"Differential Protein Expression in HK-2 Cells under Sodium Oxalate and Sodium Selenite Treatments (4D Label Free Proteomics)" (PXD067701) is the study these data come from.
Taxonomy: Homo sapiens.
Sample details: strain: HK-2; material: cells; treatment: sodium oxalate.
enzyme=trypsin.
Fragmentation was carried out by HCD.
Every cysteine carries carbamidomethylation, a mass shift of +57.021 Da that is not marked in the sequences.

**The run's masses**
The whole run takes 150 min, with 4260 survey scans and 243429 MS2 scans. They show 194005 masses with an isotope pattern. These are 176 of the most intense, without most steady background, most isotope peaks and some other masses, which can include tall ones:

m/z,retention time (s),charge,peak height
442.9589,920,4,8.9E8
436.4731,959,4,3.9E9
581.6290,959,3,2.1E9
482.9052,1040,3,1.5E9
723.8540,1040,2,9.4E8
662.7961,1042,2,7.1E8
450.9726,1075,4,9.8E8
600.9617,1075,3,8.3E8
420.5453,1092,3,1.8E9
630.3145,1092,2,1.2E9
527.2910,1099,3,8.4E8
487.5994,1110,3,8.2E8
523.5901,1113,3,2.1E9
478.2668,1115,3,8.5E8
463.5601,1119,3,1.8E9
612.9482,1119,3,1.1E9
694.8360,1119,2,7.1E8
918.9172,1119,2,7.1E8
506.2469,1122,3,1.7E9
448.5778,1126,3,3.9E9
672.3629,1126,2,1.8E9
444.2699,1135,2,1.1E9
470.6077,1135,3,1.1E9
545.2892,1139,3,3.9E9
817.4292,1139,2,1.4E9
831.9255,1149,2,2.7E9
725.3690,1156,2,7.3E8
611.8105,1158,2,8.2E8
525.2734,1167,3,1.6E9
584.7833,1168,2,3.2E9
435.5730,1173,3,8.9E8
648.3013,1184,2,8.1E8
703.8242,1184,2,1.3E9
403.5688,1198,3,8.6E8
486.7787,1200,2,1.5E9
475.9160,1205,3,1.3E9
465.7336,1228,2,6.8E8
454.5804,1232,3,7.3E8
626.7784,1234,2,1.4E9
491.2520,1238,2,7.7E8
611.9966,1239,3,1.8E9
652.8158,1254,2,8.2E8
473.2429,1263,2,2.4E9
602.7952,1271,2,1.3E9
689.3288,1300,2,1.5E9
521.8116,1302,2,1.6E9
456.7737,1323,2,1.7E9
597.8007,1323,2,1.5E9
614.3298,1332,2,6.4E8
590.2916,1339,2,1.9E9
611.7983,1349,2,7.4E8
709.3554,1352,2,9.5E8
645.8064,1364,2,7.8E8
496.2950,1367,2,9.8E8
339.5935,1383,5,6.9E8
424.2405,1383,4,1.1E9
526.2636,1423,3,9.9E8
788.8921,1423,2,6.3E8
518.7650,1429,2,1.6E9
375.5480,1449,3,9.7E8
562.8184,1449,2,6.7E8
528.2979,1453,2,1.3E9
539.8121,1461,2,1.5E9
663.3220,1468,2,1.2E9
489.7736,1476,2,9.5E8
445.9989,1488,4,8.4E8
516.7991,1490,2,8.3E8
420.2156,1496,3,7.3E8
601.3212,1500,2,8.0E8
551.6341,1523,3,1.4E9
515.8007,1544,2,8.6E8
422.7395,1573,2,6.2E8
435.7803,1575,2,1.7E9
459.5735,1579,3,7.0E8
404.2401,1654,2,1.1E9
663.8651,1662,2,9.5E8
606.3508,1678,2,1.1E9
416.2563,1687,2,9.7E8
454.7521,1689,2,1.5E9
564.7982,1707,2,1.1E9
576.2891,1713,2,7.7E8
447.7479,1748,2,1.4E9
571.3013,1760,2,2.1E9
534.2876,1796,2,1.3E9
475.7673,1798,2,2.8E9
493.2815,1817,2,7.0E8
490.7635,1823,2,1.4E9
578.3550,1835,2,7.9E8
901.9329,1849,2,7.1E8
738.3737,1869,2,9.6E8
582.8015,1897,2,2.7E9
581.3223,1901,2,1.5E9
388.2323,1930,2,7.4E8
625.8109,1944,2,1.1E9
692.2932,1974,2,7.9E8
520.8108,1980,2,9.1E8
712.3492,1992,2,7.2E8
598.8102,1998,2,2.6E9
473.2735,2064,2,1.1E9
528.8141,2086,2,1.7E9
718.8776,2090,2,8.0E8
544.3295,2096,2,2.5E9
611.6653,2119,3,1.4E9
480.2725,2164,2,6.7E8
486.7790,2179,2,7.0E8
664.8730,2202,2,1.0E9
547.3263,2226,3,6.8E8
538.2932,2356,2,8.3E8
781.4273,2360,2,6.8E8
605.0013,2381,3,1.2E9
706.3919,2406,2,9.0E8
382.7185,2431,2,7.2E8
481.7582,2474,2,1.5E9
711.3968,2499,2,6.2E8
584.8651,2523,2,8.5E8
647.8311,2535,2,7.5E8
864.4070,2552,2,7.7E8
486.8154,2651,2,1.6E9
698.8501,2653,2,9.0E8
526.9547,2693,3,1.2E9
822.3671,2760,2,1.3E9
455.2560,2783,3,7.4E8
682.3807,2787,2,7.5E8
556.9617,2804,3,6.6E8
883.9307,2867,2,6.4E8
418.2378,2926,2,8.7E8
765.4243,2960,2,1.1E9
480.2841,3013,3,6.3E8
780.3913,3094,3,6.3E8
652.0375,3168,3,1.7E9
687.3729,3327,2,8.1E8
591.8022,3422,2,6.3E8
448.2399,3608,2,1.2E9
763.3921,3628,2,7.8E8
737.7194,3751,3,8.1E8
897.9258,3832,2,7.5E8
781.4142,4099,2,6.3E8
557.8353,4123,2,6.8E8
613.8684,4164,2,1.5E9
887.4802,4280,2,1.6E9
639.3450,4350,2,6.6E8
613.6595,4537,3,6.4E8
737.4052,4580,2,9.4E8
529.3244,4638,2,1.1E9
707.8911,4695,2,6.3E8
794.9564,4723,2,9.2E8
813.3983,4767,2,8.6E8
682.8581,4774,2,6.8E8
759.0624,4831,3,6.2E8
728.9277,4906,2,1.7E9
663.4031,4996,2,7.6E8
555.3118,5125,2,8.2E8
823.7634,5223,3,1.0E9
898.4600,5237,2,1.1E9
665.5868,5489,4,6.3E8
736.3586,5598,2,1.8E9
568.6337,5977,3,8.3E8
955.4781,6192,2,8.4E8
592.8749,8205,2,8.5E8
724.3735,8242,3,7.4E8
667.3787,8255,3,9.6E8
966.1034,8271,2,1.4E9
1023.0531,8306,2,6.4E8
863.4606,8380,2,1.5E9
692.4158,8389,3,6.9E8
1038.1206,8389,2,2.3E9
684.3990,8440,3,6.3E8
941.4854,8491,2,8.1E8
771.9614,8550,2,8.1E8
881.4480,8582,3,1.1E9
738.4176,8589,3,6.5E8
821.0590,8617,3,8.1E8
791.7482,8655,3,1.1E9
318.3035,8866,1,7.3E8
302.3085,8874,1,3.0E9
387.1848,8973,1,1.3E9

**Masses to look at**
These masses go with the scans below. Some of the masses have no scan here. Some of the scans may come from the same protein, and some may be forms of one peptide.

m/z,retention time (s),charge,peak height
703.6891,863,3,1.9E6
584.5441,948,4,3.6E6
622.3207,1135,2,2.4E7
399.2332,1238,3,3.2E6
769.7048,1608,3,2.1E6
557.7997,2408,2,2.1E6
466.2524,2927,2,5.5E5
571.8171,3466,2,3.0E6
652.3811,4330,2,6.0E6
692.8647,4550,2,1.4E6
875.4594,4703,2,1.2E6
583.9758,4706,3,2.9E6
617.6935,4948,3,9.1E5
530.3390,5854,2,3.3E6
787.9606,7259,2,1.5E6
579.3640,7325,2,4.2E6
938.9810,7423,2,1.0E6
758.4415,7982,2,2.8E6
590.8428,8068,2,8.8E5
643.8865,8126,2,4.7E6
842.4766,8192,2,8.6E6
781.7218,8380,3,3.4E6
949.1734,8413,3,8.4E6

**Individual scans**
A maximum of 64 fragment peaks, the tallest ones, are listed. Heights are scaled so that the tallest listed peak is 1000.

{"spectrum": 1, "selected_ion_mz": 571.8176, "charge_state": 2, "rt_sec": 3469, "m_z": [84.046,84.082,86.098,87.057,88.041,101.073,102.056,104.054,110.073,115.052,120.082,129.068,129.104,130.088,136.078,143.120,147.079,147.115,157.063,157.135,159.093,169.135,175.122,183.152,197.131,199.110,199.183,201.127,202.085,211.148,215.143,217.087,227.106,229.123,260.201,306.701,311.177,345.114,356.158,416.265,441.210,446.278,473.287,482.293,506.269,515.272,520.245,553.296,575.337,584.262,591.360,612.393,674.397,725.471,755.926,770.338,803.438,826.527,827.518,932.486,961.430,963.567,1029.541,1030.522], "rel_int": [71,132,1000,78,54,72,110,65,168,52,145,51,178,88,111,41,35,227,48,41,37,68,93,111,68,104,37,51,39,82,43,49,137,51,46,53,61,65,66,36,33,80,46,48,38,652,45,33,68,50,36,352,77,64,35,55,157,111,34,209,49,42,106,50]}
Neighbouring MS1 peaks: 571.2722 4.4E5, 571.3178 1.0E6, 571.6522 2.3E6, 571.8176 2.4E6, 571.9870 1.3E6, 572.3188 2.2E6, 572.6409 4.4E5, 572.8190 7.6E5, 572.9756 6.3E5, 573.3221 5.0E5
ID: LPEEVEWIK
Probability correct: 0.99
Close rivals: nothing close
From: Endoplasmic reticulum aminopeptidase 1 (ERAP1, Q9NZ08)
Annotation:
  84.046 immonium E-H2O
  84.082 immonium K-NH3
  86.098 immonium L/I
  102.056 immonium E
  129.104 y1-H2O
  130.088 y1-NH3
  147.115 y1
  159.093 immonium W
  183.152 a2
  199.110 internal PE-CO
  201.127 internal EV-CO
  211.148 b2
  227.106 internal PE
  229.123 internal EV
  260.201 y2
  446.278 y3
  506.269 y8-H2O^2
  515.272 y8^2
  584.262 internal PEEVE
  674.397 y5
  803.438 y6
  932.486 y7
  1029.541 y8

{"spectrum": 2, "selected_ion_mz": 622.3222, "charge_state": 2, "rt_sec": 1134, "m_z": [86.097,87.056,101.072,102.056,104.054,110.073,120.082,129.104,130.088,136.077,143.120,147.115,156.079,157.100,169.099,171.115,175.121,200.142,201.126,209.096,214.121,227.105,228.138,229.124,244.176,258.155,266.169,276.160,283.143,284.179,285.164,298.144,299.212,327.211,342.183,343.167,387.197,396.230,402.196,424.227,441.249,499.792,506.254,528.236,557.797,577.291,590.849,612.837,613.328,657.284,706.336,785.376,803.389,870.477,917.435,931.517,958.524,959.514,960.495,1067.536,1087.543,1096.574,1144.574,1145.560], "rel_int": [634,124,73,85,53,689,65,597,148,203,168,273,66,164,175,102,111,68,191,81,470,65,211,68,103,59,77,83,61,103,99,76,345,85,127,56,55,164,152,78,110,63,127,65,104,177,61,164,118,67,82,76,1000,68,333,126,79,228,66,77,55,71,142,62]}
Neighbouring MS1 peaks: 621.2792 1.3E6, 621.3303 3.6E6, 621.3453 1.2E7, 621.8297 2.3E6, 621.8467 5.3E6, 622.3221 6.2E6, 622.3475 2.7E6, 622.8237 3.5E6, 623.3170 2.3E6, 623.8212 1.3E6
ID: VGGLNPEATEEK
Probability correct: 0.99
Close rivals: nothing close
From: Isoform 3 of Heterogeneous nuclear ribonucleoprotein A/B (HNRNPAB, Q99729-3) (or a close relative)
Annotation:
  86.097 immonium L/I
  87.056 immonium N
  102.056 immonium E
  129.104 a2
  130.088 y1-NH3
  143.120 internal GL-CO
  147.115 y1
  157.100 b2
  171.115 internal GL
  200.142 internal LN-CO
  209.096 internal PE-H2O
  214.121 b3
  227.105 internal PE
  228.138 internal LN
  276.160 y2
  298.144 internal PEA
  299.212 a4
  327.211 b4
  342.183 internal GGLN
  387.197 y3-H2O
  402.196 y7^2
  424.227 b5-NH3
  441.249 b5
  506.254 y4
  528.236 internal PEATE
  577.291 y5
  657.284 internal PEATEE
  706.336 y6
  785.376 y7-H2O
  803.389 y7
  917.435 y8
  1087.543 y10
  1144.574 y11

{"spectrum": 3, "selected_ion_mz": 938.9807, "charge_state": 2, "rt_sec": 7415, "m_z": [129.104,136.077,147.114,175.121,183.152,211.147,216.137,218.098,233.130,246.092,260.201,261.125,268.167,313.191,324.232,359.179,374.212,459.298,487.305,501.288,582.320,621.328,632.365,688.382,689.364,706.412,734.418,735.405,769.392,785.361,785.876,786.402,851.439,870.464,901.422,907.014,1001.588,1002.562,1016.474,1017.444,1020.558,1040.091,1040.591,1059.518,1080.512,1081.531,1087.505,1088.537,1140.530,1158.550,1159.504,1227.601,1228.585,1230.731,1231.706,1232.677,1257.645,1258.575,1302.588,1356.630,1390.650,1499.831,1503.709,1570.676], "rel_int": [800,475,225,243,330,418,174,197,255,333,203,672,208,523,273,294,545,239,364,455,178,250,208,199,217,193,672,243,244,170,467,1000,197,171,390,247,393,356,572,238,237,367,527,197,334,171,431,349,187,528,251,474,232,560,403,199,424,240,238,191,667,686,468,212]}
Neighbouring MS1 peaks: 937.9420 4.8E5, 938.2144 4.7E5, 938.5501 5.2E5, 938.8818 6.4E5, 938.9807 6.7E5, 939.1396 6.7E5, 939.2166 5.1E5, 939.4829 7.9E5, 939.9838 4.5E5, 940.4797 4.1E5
ID: YPIIYFNDYWNLQK
Probability correct: 0.98
Close rivals: nothing close
From: Putative lipid scramblase CLPTM1 (CLPTM1, O96005)
Annotation:
  129.104 y1-H2O
  136.077 immonium Y
  147.114 y1
  233.130 a2
  261.125 b2
  324.232 internal PII
  374.212 b3
  688.382 y5
  851.439 y6
  1080.512 y8
  1227.601 y9
  1390.650 y10
  1503.709 y11

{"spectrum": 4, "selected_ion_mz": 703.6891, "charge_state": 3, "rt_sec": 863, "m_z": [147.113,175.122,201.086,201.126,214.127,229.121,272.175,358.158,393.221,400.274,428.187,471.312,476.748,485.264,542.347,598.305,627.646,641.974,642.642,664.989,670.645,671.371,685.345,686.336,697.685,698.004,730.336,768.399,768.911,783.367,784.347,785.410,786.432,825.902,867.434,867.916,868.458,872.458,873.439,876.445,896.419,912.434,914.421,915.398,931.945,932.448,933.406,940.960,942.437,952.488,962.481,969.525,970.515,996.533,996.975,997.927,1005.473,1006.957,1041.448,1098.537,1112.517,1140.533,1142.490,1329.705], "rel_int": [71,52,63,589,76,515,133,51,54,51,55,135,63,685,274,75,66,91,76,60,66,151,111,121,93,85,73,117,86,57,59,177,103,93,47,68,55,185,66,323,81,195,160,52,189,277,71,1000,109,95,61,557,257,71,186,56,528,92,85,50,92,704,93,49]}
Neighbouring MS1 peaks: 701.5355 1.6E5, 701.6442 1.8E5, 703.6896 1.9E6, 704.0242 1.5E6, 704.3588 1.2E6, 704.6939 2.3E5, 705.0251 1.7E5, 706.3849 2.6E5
ID: VEETDRPSPEPSNEAAKPR
Probability correct: 0.99
Close rivals: nothing close
From: Opioid growth factor receptor-like protein 1 (OGFRL1, Q5TC84)
Annotation:
  175.122 y1
  201.086 internal EA
  201.126 a2
  229.121 b2
  272.175 y2
  358.158 b3
  393.221 y7^2
  400.274 y3
  471.312 y4
  476.748 y9-NH3^2
  485.264 y9^2
  542.347 y5
  598.305 y11^2
  627.646 y17^3
  671.371 y6
  697.685 p-H2O^3
  698.004 p-NH3^3
  730.336 b6
  768.399 y14^2
  784.347 b14^2
  825.902 y15^2
  867.434 y16-H2O^2
  867.916 y16-NH3^2
  872.458 y8
  876.445 y16^2
  896.419 b8-H2O
  914.421 b8
  931.945 y17-H2O^2
  932.448 y17-NH3^2
  940.960 y17^2
  952.488 y9-NH3
  969.525 y9
  996.975 y18-NH3^2
  1005.473 y18^2
  1098.537 y10
  1112.517 a10
  1140.533 b10

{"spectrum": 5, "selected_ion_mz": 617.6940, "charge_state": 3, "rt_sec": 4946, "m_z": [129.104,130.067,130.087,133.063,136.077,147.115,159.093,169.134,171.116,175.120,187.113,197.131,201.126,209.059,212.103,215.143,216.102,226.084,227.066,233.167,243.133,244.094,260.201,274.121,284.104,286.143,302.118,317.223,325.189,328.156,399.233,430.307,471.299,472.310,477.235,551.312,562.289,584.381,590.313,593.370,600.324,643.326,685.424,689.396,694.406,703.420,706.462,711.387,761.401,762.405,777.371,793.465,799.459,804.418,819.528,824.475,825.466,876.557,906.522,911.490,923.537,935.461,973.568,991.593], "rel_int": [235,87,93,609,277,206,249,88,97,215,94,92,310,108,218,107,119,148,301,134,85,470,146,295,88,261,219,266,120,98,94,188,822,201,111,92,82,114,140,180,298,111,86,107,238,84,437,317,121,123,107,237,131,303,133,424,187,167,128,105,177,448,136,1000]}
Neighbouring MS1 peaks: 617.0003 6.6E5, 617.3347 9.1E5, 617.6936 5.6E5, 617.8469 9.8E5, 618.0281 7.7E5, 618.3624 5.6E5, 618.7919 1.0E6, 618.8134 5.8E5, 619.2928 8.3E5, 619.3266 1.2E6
ID: FILHEALVENTIPNIK
Probability correct: 0.99
Close rivals: nothing close
From: Opioid growth factor receptor-like protein 1 (OGFRL1, Q5TC84)
Annotation:
  129.104 y1-H2O
  130.087 y1-NH3
  147.115 y1
  233.167 a2
  260.201 y2
  325.189 internal IPN
  471.299 y4
  584.381 y5
  685.424 y6
  711.387 b6
  799.459 y7
  824.475 b7
  911.490 y8-NH3
  923.537 b8

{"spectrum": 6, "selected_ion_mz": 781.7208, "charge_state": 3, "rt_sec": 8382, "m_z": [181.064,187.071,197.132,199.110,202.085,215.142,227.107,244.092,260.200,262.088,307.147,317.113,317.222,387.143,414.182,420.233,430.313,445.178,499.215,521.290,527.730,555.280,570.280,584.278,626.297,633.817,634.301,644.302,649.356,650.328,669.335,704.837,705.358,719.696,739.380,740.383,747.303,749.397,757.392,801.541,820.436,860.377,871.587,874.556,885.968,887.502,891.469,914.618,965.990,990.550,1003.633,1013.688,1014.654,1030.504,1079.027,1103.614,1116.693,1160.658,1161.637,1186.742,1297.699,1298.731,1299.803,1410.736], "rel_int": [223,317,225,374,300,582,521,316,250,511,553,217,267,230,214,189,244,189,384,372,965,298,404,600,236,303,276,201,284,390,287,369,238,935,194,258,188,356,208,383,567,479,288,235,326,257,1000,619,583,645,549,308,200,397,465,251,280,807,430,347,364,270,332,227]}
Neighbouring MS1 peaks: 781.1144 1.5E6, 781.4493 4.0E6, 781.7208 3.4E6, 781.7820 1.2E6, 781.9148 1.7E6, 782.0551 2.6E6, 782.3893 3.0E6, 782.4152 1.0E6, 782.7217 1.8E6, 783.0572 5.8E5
ID: ADPECCSILHGLVAAVETLCK
Probability correct: 0.99
Close rivals: nothing close
From: Integrator complex subunit 13 (INTS13, Q9NVM9)
Annotation:
  187.071 b2
  307.147 y2
  420.233 y3
  521.290 y4
  649.356 y12^2
  650.328 y5
  719.696 y19^3
  749.397 y6
  820.436 y7
  885.968 y16^2
  891.469 y8
  965.990 y17^2
  990.550 y9
  1030.504 y18^2
  1079.027 y19^2
  1103.614 y10
  1160.658 y11
  1297.699 y12

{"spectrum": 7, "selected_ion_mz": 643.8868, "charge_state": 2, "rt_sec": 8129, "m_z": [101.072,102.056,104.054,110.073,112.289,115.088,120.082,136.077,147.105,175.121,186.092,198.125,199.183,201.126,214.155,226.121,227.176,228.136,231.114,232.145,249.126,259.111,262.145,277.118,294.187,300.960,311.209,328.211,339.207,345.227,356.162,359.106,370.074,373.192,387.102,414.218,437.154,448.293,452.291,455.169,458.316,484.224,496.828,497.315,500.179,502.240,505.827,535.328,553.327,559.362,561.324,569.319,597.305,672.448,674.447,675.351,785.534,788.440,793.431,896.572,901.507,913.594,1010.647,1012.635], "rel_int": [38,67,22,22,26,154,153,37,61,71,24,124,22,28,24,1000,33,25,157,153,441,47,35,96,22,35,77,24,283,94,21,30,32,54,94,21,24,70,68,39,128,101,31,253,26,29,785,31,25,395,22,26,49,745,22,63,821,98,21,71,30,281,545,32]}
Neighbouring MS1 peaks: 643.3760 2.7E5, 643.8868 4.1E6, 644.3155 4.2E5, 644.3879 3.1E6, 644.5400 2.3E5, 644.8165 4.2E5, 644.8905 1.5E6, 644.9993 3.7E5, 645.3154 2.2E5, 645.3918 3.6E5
ID: EFPQILTLIGR
Probability correct: 0.99
Close rivals: nothing close
From: Endoplasmic reticulum aminopeptidase 1 (ERAP1, Q9NZ08)
Annotation:
  101.072 immonium Q
  102.056 a1
  120.082 immonium F
  175.121 y1
  198.125 internal PQ-CO
  199.183 internal IL-CO
  226.121 internal PQ
  227.176 internal IL
  232.145 y2
  249.126 a2
  259.111 b2-H2O
  277.118 b2
  328.211 y6-NH3^2
  339.207 internal PQI
  345.227 y3
  356.162 b3-H2O
  373.192 internal FPQ
  448.293 y8-H2O^2
  452.291 internal PQIL
  458.316 y4
  484.224 b4-H2O
  497.315 y9-NH3^2
  502.240 b4
  505.827 y9^2
  559.362 y5
  597.305 b5-H2O
  672.448 y6
  785.534 y7
  896.572 y8-NH3
  913.594 y8
  1010.647 y9

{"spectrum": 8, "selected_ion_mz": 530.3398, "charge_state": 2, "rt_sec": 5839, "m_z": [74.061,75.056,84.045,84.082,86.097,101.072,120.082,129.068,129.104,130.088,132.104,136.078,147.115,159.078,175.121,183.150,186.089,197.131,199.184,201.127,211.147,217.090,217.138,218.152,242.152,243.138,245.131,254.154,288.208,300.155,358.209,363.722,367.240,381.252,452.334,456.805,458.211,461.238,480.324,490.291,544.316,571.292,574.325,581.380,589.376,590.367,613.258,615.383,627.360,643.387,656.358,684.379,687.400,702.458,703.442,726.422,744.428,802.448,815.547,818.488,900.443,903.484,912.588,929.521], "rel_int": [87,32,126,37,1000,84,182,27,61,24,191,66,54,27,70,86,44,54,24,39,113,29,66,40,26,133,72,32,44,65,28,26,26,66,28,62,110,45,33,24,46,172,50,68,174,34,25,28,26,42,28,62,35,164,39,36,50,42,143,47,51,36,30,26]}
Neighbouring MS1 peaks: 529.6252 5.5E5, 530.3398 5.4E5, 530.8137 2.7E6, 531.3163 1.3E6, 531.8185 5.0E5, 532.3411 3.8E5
ID: FPLITITVR
Probability correct: 0.98
Close rivals: nothing close
From: Endoplasmic reticulum aminopeptidase 1 (ERAP1, Q9NZ08)
Annotation:
  74.061 immonium T
  86.097 immonium L/I
  120.082 immonium F
  175.121 y1
  183.150 internal PL-CO
  201.127 internal TV
  211.147 internal PL
  217.138 a2
  245.131 b2
  358.209 b3
  456.805 y8^2
  589.376 y5
  702.458 y6
  815.547 y7
  912.588 y8

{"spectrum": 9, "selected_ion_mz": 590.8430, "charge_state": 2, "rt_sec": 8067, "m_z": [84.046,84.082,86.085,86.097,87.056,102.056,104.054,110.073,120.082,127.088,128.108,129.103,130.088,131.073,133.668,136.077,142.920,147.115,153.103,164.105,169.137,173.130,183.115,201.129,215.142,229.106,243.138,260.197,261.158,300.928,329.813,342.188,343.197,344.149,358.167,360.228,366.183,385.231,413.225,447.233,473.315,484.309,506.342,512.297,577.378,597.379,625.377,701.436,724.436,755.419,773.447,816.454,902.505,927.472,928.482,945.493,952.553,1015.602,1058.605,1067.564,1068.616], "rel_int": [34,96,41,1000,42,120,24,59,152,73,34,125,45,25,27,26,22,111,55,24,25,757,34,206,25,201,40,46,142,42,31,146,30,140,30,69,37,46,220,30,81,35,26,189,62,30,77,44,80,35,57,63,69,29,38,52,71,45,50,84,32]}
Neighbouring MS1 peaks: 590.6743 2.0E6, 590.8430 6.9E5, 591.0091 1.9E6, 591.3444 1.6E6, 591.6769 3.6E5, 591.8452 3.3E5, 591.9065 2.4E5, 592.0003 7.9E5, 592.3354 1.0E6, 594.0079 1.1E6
ID: IDDLFAFVIK
Probability correct: 0.95
Close rivals: nothing close
From: Putative lipid scramblase CLPTM1 (CLPTM1, O96005)
Annotation:
  84.082 immonium K-NH3
  86.097 immonium L/I
  120.082 immonium F
  129.103 y1-H2O
  130.088 y1-NH3
  147.115 y1
  260.197 y2
  344.149 b3
  360.228 internal FVI
  366.183 internal FAF
  506.342 y4
  577.378 y5
  724.436 y6
  952.553 y8
  1067.564 y9

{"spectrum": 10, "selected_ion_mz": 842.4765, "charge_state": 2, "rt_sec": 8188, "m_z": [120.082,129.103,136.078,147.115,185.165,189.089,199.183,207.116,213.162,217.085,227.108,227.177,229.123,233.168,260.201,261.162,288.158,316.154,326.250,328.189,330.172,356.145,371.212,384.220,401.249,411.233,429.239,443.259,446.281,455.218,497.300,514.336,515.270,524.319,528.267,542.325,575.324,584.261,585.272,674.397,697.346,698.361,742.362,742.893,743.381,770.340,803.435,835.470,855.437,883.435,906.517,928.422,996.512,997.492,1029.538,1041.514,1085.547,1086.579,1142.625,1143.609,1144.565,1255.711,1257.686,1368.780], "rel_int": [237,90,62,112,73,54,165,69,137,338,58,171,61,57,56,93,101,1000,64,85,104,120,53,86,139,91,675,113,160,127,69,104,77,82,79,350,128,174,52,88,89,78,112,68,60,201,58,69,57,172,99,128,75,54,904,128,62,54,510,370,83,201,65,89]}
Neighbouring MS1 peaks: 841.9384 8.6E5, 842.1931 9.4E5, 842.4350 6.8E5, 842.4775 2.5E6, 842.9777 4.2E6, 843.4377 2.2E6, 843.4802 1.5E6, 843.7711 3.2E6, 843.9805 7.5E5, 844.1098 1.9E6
Relative to scan 1, the neutral mass is about 541.32 Da heavier. Shared peaks include scan 1's y1, y2, y3, y5, y6, y8 and y8^2.
ID: TDVLILPEEVEWIK
Probability correct: 0.99
Close rivals: nothing close
From: Endoplasmic reticulum aminopeptidase 1 (ERAP1, Q9NZ08)
Annotation:
  129.103 y1-H2O
  147.115 y1
  185.165 internal VL-CO
  189.089 a2
  199.183 internal LI-CO
  213.162 internal VL
  217.085 b2
  227.177 internal LI
  229.123 internal EV
  260.201 y2
  288.158 a3
  316.154 b3
  326.250 internal VLI
  328.189 internal DVL
  411.233 b4-H2O
  429.239 b4
  446.281 y3
  455.218 internal PEEV
  515.270 y8^2
  524.319 b5-H2O
  542.325 b5
  575.324 y4
  584.261 internal PEEVE
  674.397 y5
  770.340 internal PEEVEW
  803.435 y6
  1029.538 y8
  1142.625 y9
  1255.711 y10
  1368.780 y11

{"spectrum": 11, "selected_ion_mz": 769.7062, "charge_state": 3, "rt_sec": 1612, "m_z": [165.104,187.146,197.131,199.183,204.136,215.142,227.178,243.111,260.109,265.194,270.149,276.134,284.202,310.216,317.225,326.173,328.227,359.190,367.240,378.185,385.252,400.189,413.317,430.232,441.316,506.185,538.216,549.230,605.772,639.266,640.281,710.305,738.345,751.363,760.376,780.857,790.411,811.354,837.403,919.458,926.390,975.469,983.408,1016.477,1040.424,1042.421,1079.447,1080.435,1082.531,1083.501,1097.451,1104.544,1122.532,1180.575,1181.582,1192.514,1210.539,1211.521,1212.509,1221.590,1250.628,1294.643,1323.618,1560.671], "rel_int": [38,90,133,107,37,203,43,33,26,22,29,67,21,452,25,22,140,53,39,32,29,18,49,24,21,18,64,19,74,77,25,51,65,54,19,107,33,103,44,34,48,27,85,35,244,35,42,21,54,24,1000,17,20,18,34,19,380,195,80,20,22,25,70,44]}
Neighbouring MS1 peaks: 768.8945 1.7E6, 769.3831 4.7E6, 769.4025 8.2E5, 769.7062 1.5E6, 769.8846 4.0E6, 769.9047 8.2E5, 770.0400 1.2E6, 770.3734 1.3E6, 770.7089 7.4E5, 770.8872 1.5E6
ID: FQMQVLPQCGHAVHEDAPDK
Probability correct: 0.90
Close rivals: nothing close
From: Protein phosphatase methylesterase 1 (PPME1, Q9Y570)
Annotation:
  276.134 b2
  359.190 y3
  430.232 y4
  780.857 y14^2
  811.354 y7
  837.403 y15^2
  1016.477 y18^2
  1560.671 y14

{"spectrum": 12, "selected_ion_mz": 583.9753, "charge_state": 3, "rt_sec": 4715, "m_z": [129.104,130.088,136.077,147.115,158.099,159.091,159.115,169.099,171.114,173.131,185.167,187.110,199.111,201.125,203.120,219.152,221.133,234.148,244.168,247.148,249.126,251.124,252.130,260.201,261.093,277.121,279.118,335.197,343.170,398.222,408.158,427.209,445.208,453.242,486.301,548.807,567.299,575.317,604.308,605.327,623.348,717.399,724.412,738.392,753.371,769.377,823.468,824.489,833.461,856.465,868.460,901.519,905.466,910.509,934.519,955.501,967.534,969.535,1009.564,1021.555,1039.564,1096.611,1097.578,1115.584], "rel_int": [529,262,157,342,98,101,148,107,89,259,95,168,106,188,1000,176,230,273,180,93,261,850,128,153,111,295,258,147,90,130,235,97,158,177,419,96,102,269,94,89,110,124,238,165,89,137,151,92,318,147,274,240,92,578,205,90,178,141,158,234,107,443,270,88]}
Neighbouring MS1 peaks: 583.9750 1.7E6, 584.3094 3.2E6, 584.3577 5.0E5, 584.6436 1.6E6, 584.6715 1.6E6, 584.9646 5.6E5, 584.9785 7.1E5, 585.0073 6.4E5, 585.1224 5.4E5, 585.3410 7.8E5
ID: FMEFVSVSVTHPELK
Probability correct: 0.99
Close rivals: nothing close
From: Endoplasmic reticulum aminopeptidase 1 (ERAP1, Q9NZ08)
Annotation:
  129.104 y1-H2O
  130.088 y1-NH3
  147.115 y1
  251.124 a2
  260.201 y2
  279.118 b2
  408.158 b3
  486.301 y4
  548.807 y10^2
  623.348 y5
  724.412 y6
  823.468 y7
  910.509 y8
  1009.564 y9
  1096.611 y10

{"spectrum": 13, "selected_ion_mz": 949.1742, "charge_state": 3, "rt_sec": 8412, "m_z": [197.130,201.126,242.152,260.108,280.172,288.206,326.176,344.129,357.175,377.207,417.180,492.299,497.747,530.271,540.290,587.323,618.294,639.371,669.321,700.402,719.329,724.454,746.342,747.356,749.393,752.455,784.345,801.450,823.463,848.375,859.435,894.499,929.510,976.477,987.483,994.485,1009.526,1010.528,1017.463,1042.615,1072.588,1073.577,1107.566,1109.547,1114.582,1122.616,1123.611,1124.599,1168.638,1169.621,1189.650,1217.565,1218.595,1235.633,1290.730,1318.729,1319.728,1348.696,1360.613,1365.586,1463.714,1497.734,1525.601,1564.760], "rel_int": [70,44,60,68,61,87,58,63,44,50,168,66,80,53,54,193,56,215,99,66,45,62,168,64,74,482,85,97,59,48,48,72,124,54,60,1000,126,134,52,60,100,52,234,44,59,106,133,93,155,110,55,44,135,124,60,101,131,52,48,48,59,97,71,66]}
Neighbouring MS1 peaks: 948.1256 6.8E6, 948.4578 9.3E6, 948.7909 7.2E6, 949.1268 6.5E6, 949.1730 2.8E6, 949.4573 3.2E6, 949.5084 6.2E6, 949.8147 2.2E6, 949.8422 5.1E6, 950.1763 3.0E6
ID: VLHAAFIPFGDITDIQIPLDYETEK
Probability correct: 0.99
Close rivals: nothing close
From: Peptidyl-prolyl cis-trans isomerase E (PPIE, Q9UNP9)
Annotation:
  242.152 internal IQ
  326.176 internal PLD
  377.207 y3
  417.180 internal PFGD
  492.299 b5
  497.747 y8^2
  530.271 internal PFGDI
  639.371 b6
  669.321 y5
  719.329 internal PLDYET
  724.454 a7
  749.393 b14^2
  752.455 b7
  784.345 y6
  976.477 y8-H2O
  994.485 y8
  1107.566 y9
  1168.638 b11
  1218.595 y10-NH3
  1235.633 y10
  1348.696 y11
  1463.714 y12
  1564.760 y13
Probable second peptide in the scan: MQMFQLHGDEFCPVLDATFVMVAR, charge 3, m/z 948.12; its peaks: b2 260.108, y7 823.463, y8 894.499, y9 1009.526, y10 1122.616, y12 1318.729

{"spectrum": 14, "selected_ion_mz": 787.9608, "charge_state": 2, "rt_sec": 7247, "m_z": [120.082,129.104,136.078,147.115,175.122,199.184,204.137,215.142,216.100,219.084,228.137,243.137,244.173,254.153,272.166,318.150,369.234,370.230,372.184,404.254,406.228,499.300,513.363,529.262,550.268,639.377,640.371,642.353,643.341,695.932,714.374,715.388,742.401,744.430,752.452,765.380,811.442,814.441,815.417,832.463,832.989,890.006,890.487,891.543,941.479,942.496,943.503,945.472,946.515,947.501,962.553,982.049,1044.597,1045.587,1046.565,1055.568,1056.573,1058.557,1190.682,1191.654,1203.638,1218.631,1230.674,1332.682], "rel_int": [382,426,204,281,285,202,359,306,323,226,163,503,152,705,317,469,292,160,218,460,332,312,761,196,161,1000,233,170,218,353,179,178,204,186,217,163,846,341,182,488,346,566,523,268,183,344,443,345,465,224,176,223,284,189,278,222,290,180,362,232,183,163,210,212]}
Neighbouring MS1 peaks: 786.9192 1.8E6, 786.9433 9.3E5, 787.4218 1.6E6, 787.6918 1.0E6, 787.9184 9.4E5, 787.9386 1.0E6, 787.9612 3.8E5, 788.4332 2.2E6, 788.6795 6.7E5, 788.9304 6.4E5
ID: ASLINNAFQLVSIGK
Probability correct: 0.90
Close rivals: nothing close
From: Endoplasmic reticulum aminopeptidase 1 (ERAP1, Q9NZ08)
Annotation:
  120.082 immonium F
  129.104 y1-H2O
  147.115 y1
  204.137 y2
  244.173 a3
  254.153 b3-H2O
  272.166 b3
  404.254 y4
  499.300 b5
  752.452 y14^2
  891.543 y8
  942.496 b9-NH3
  1055.568 b10-NH3
  1056.573 b10-NH3 iso1
  1190.682 y11

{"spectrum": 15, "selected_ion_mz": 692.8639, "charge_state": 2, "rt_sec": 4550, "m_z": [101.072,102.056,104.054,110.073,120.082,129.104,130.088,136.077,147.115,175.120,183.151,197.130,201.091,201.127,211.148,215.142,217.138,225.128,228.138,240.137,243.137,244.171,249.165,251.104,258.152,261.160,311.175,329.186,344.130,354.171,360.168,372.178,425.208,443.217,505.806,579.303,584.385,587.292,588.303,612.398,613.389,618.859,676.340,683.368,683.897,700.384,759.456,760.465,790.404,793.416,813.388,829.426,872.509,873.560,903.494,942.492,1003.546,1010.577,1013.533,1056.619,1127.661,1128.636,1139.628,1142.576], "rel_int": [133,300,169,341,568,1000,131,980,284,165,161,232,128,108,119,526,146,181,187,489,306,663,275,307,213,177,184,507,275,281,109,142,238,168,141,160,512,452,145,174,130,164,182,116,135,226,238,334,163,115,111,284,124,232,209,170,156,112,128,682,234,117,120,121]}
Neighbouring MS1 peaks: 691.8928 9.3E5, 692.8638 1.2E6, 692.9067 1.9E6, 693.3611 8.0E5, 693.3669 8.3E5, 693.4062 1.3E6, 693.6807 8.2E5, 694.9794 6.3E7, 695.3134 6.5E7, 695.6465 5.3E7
ID: EIEAIELPMDPK
Probability correct: 0.99
Close rivals: nothing close
From: Isoform 3 of Heterogeneous nuclear ribonucleoprotein A/B (HNRNPAB, Q99729-3) (or a close relative)
Annotation:
  102.056 a1
  104.054 immonium M
  129.104 y1-H2O
  130.088 y1-NH3
  147.115 y1
  215.142 a2
  225.128 b2-H2O
  243.137 b2
  244.171 y2
  344.130 internal PMD
  354.171 b3-H2O
  372.178 b3
  425.208 b4-H2O
  443.217 b4
  587.292 y5
  700.384 y6
  829.426 y7
  942.492 y8
  1013.533 y9
  1142.576 y10

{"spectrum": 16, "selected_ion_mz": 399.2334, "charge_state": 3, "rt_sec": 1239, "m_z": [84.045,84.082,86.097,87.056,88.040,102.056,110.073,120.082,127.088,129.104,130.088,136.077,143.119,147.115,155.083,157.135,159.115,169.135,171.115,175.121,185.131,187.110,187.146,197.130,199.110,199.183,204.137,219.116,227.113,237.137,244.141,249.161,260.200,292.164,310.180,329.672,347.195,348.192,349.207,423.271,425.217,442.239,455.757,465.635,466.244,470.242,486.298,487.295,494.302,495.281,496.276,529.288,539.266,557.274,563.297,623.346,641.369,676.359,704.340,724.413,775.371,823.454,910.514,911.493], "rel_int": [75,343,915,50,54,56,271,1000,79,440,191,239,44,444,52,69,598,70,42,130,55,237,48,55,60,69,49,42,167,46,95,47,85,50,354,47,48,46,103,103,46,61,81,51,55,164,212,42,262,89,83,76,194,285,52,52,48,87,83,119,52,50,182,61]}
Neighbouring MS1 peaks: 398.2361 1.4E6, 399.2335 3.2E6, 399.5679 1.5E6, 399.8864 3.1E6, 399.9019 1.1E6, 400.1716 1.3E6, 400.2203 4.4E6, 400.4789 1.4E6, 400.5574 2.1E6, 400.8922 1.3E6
Against scan 12, this peptide measures about 554.23 Da lighter. The peaks in common include scan 12's y1, y2, y4, y5, y6 and y8.
ID: VSVSVTHPELK
Probability correct: 0.99
Close rivals: nothing close
From: Endoplasmic reticulum aminopeptidase 1 (ERAP1, Q9NZ08)
Annotation:
  84.045 immonium E-H2O
  84.082 immonium K-NH3
  86.097 immonium L/I
  102.056 immonium E
  110.073 immonium H
  129.104 y1-H2O
  130.088 y1-NH3
  147.115 y1
  159.115 a2
  187.110 b2
  260.200 y2
  425.217 internal SVTH
  455.757 y8^2
  486.298 y4
  496.276 y9-H2O^2
  623.346 y5
  724.413 y6
  910.514 y8

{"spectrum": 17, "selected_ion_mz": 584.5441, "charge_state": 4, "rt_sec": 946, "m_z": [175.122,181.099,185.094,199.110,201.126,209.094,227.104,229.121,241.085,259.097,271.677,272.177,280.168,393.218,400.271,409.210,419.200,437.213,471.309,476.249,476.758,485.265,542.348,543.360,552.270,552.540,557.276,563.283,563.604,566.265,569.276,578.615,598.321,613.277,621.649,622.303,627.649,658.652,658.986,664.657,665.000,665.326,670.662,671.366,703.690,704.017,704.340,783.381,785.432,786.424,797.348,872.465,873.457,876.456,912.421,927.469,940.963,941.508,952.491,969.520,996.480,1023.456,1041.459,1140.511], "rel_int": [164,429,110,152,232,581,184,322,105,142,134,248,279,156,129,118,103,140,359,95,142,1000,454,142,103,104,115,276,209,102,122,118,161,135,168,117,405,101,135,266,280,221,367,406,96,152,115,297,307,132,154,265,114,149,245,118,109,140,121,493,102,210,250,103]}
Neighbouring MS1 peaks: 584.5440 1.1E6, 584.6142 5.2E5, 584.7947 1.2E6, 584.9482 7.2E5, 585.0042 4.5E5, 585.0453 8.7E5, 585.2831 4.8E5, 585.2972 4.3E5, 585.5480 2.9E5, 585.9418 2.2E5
Against scan 4, this peptide measures about 226.10 Da heavier. Recurring here: that scan's y5, y7^2, y8, y9, y9^2, y16^2, y17^2 and y17^3. Moved by the same mass: scan 4's b8 to 1140.511 (b10 here).
ID: EPVEETDRPSPEPSNEAAKPR
Probability correct: 0.99
Close rivals: nothing close
From: Opioid growth factor receptor-like protein 1 (OGFRL1, Q5TC84)
Annotation:
  175.122 y1
  185.094 internal PS
  199.110 a2
  201.126 internal VE-CO
  209.094 b2-H2O
  227.104 b2
  229.121 internal VE
  241.085 internal EE-H2O
  259.097 internal EE
  271.677 y5^2
  272.177 y2
  393.218 y7^2
  400.271 y3
  437.213 b4-H2O
  471.309 y4
  476.758 y9-NH3^2
  485.265 y9^2
  542.348 y5
  598.321 y11^2
  627.649 y17^3
  670.662 y18^3
  703.690 y19^3
  785.432 y7
  872.465 y8
  876.456 y16^2
  940.963 y17^2
  952.491 y9-NH3
  969.520 y9
  996.480 y18-H2O^2
  1140.511 b10

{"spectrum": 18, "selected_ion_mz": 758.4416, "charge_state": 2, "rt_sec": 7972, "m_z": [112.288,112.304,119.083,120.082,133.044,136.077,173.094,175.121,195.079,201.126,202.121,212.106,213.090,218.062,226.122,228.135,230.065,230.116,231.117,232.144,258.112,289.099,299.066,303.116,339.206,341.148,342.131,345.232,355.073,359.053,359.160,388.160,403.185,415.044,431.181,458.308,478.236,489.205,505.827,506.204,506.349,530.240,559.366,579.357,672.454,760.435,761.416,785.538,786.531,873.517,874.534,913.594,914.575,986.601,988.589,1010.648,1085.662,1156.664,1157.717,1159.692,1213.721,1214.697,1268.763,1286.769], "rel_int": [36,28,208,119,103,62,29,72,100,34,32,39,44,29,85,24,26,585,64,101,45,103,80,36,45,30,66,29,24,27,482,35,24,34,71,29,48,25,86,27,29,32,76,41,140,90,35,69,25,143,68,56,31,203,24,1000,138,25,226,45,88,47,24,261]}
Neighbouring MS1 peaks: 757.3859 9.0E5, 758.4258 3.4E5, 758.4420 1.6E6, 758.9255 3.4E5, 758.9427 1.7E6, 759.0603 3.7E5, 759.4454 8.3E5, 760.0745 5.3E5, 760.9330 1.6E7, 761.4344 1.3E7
Compared with scan 7, this peptide measures about 229.11 Da heavier. Shared peaks include that scan's y2, y3, y5, y6, y7, y8, y9 and y9^2.
ID: TQEFPQILTLIGR
Probability correct: 0.99
Close rivals: nothing close
From: Endoplasmic reticulum aminopeptidase 1 (ERAP1, Q9NZ08)
Annotation:
  120.082 immonium F
  175.121 y1
  202.121 a2
  212.106 b2-H2O
  213.090 b2-NH3
  226.122 internal PQ
  230.116 b2
  231.117 b2 iso1
  232.144 y2
  258.112 internal QE
  339.206 internal PQI
  341.148 b3-H2O
  342.131 b3-NH3
  345.232 y3
  359.160 b3
  489.205 b4-NH3
  505.827 y9^2
  559.366 y5
  579.357 y10^2
  672.454 y6
  785.538 y7
  913.594 y8
  1010.648 y9
  1157.717 y10
  1268.763 y11-H2O
  1286.769 y11

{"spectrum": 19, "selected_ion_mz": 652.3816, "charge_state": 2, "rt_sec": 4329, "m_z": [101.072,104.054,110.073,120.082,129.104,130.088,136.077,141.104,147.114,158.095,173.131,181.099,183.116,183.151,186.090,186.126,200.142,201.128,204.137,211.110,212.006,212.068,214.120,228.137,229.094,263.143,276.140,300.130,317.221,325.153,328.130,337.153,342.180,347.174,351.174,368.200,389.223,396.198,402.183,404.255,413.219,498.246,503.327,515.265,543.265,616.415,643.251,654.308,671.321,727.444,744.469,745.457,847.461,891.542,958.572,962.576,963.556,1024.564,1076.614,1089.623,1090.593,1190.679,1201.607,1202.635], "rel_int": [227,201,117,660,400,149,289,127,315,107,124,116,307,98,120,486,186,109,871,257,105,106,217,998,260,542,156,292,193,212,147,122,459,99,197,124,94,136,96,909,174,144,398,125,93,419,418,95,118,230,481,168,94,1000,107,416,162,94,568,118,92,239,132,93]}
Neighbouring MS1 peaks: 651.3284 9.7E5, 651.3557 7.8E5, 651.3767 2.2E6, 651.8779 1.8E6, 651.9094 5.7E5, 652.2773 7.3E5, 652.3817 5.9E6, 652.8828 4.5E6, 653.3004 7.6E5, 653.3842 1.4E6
Compared with scan 14, the neutral mass is about 271.16 Da lighter. Shared peaks include that scan's y1, y2, y4, y8 and y11. Shifted by that mass: that scan's b5 to 228.137 (b2 here).
ID: INNAFQLVSIGK
Probability correct: 0.99
Close rivals: nothing close
From: Endoplasmic reticulum aminopeptidase 1 (ERAP1, Q9NZ08)
Annotation:
  101.072 immonium Q
  120.082 immonium F
  129.104 y1-H2O
  130.088 y1-NH3
  147.114 y1
  158.095 internal NA-CO
  173.131 internal SI-CO
  183.116 internal SI-H2O
  186.090 internal NA
  186.126 y2-H2O
  200.142 a2
  201.128 internal SI
  204.137 y2
  211.110 b2-NH3
  228.137 b2
  229.094 internal NN
  276.140 internal FQ
  317.221 y3
  325.153 b3-NH3
  342.180 b3
  347.174 internal AFQ
  389.223 internal FQL
  396.198 b4-NH3
  404.255 y4
  413.219 b4
  503.327 y5
  543.265 b5-NH3
  616.415 y6
  671.321 b6-NH3
  727.444 y7-NH3
  744.469 y7
  891.542 y8
  962.576 y9
  1076.614 y10
  1190.679 y11

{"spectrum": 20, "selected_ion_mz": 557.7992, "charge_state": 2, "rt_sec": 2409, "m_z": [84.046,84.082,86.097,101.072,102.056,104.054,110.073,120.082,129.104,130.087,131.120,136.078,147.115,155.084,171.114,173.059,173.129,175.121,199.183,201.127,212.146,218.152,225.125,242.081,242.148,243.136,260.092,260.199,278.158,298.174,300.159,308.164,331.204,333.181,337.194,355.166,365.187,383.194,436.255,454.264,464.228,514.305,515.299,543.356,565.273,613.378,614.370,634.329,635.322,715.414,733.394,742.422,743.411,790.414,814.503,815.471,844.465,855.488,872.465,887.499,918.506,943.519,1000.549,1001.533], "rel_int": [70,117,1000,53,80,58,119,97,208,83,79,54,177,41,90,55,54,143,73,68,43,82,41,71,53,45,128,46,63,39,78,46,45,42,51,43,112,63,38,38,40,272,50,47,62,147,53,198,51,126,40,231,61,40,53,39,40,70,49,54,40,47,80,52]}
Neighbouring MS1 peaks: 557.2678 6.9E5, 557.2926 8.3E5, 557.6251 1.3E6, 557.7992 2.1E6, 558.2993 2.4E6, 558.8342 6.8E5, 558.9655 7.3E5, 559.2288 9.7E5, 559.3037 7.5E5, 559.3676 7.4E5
ID: DGSLEVPLER
Probability correct: 0.99
Close rivals: nothing close
From: Integrator complex subunit 13 (INTS13, Q9NVM9)
Annotation:
  84.046 immonium E-H2O
  86.097 immonium L/I
  102.056 immonium E
  173.059 b2
  175.121 y1
  242.081 b3-H2O
  260.092 b3
  355.166 b4-H2O
  514.305 y4
  613.378 y5
  742.422 y6

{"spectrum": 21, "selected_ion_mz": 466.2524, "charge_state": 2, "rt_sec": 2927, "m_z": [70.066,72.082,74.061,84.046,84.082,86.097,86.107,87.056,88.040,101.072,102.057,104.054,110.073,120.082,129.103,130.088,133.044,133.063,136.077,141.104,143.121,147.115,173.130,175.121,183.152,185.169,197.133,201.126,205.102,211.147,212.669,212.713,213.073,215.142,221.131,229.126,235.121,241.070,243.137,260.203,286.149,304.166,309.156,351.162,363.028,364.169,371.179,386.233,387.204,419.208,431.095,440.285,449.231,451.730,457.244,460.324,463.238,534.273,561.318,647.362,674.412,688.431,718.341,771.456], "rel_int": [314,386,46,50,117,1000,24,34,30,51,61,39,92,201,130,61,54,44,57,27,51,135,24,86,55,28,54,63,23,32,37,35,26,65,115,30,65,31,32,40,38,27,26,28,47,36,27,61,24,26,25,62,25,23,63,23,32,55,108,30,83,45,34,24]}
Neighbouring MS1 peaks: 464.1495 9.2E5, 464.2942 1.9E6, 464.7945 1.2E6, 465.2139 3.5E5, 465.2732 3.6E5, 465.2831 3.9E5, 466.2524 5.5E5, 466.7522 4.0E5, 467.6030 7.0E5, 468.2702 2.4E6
ID: CPLSLWR
Probability correct: 0.30
Close rivals: nothing close
From: Putative lipid scramblase CLPTM1 (CLPTM1, O96005), if the peptide is right
Annotation:
  70.066 immonium P
  86.097 immonium L/I
  133.044 a1
  175.121 y1
  371.179 b3
  386.233 y6^2
  387.204 internal SLW
  457.244 p-H2O^2
  561.318 y4
  674.412 y5
  771.456 y6

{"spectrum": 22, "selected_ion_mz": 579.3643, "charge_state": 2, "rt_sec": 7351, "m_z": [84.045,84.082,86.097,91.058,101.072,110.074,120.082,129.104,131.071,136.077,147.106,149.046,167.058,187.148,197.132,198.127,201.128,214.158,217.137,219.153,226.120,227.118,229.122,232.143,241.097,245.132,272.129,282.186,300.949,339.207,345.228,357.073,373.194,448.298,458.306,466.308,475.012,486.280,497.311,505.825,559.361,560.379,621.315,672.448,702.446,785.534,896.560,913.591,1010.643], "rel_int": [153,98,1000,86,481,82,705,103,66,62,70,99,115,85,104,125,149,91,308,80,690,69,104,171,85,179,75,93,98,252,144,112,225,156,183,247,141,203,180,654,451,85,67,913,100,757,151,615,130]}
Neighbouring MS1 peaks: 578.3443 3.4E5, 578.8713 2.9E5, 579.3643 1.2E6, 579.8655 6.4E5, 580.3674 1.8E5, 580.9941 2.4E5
Compared with scan 7, this peptide measures about 129.05 Da lighter. The peaks in common include scan 7's y3, y4, y5, y6, y7, y8, y9 and y9^2. Shifted by that mass: scan 7's b4 to 373.194 (b3 here).
ID: FPQILTLIGR
Probability correct: 0.99
Close rivals: nothing close
From: Endoplasmic reticulum aminopeptidase 1 (ERAP1, Q9NZ08)
Annotation:
  84.045 immonium Q-NH3
  86.097 immonium L/I
  101.072 immonium Q
  120.082 immonium F
  198.127 internal PQ-CO
  217.137 a2
  226.120 internal PQ
  227.118 b2-H2O
  232.143 y2
  245.132 b2
  339.207 internal PQI
  345.228 y3
  373.194 b3
  448.298 y8-H2O^2
  458.306 y4
  486.280 b4
  497.311 y9-NH3^2
  505.825 y9^2
  559.361 y5
  672.448 y6
  785.534 y7
  896.560 y8-NH3
  913.591 y8
  1010.643 y9

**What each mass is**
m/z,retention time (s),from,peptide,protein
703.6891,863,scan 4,VEETDRPSPEPSNEAAKPR,OGFRL1
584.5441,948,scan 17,EPVEETDRPSPEPSNEAAKPR,OGFRL1
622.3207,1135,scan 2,VGGLNPEATEEK,HNRNPAB (or a close relative)
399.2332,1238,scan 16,VSVSVTHPELK,ERAP1
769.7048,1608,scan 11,FQMQVLPQCGHAVHEDAPDK,PPME1
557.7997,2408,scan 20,DGSLEVPLER,INTS13
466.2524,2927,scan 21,CPLSLWR (only a guess),"CLPTM1, if the peptide is right"
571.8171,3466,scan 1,LPEEVEWIK,ERAP1
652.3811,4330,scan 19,INNAFQLVSIGK,ERAP1
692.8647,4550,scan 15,EIEAIELPMDPK,HNRNPAB (or a close relative)
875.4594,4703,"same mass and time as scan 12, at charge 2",FMEFVSVSVTHPELK,ERAP1
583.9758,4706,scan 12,FMEFVSVSVTHPELK,ERAP1
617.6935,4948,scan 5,FILHEALVENTIPNIK,OGFRL1
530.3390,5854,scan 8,FPLITITVR,ERAP1
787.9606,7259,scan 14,ASLINNAFQLVSIGK,ERAP1
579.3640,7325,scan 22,FPQILTLIGR,ERAP1
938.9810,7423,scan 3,YPIIYFNDYWNLQK,CLPTM1
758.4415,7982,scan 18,TQEFPQILTLIGR,ERAP1
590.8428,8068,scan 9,IDDLFAFVIK,CLPTM1
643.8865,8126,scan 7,EFPQILTLIGR,ERAP1
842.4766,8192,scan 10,TDVLILPEEVEWIK,ERAP1
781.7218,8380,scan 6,ADPECCSILHGLVAAVETLCK,INTS13
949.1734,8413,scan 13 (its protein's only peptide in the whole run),VLHAAFIPFGDITDIQIPLDYETEK,PPIE (rests on one peptide)

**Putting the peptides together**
- Scans 1, 7, 8, 10, 12, 14, 16, 18, 19 and 22: 10 peptides of Endoplasmic reticulum aminopeptidase 1 (ERAP1, Q9NZ08). These scans cover residues 381-395, 530-538, 586-599, 637-651 and 829-841 of its 941 residues.
- Scans 2 and 15: 2 peptides of Isoform 3 of Heterogeneous nuclear ribonucleoprotein A/B (HNRNPAB, Q99729-3). These scans cover residues 158-169 and 179-190 of its 285 residues. Each could also come from a close relative.
- Scans 3 and 9: 2 peptides of Putative lipid scramblase CLPTM1 (CLPTM1, O96005). These scans cover residues 276-289 and 553-562 of its 669 residues. Scan 21 may belong here too.
- Scans 4, 5 and 17: 3 peptides of Opioid growth factor receptor-like protein 1 (OGFRL1, Q5TC84). These scans cover residues 261-276 and 372-392 of its 451 residues.
- Scans 6 and 20: 2 peptides of Integrator complex subunit 13 (INTS13, Q9NVM9). These scans cover residues 115-135 and 438-447 of its 706 residues.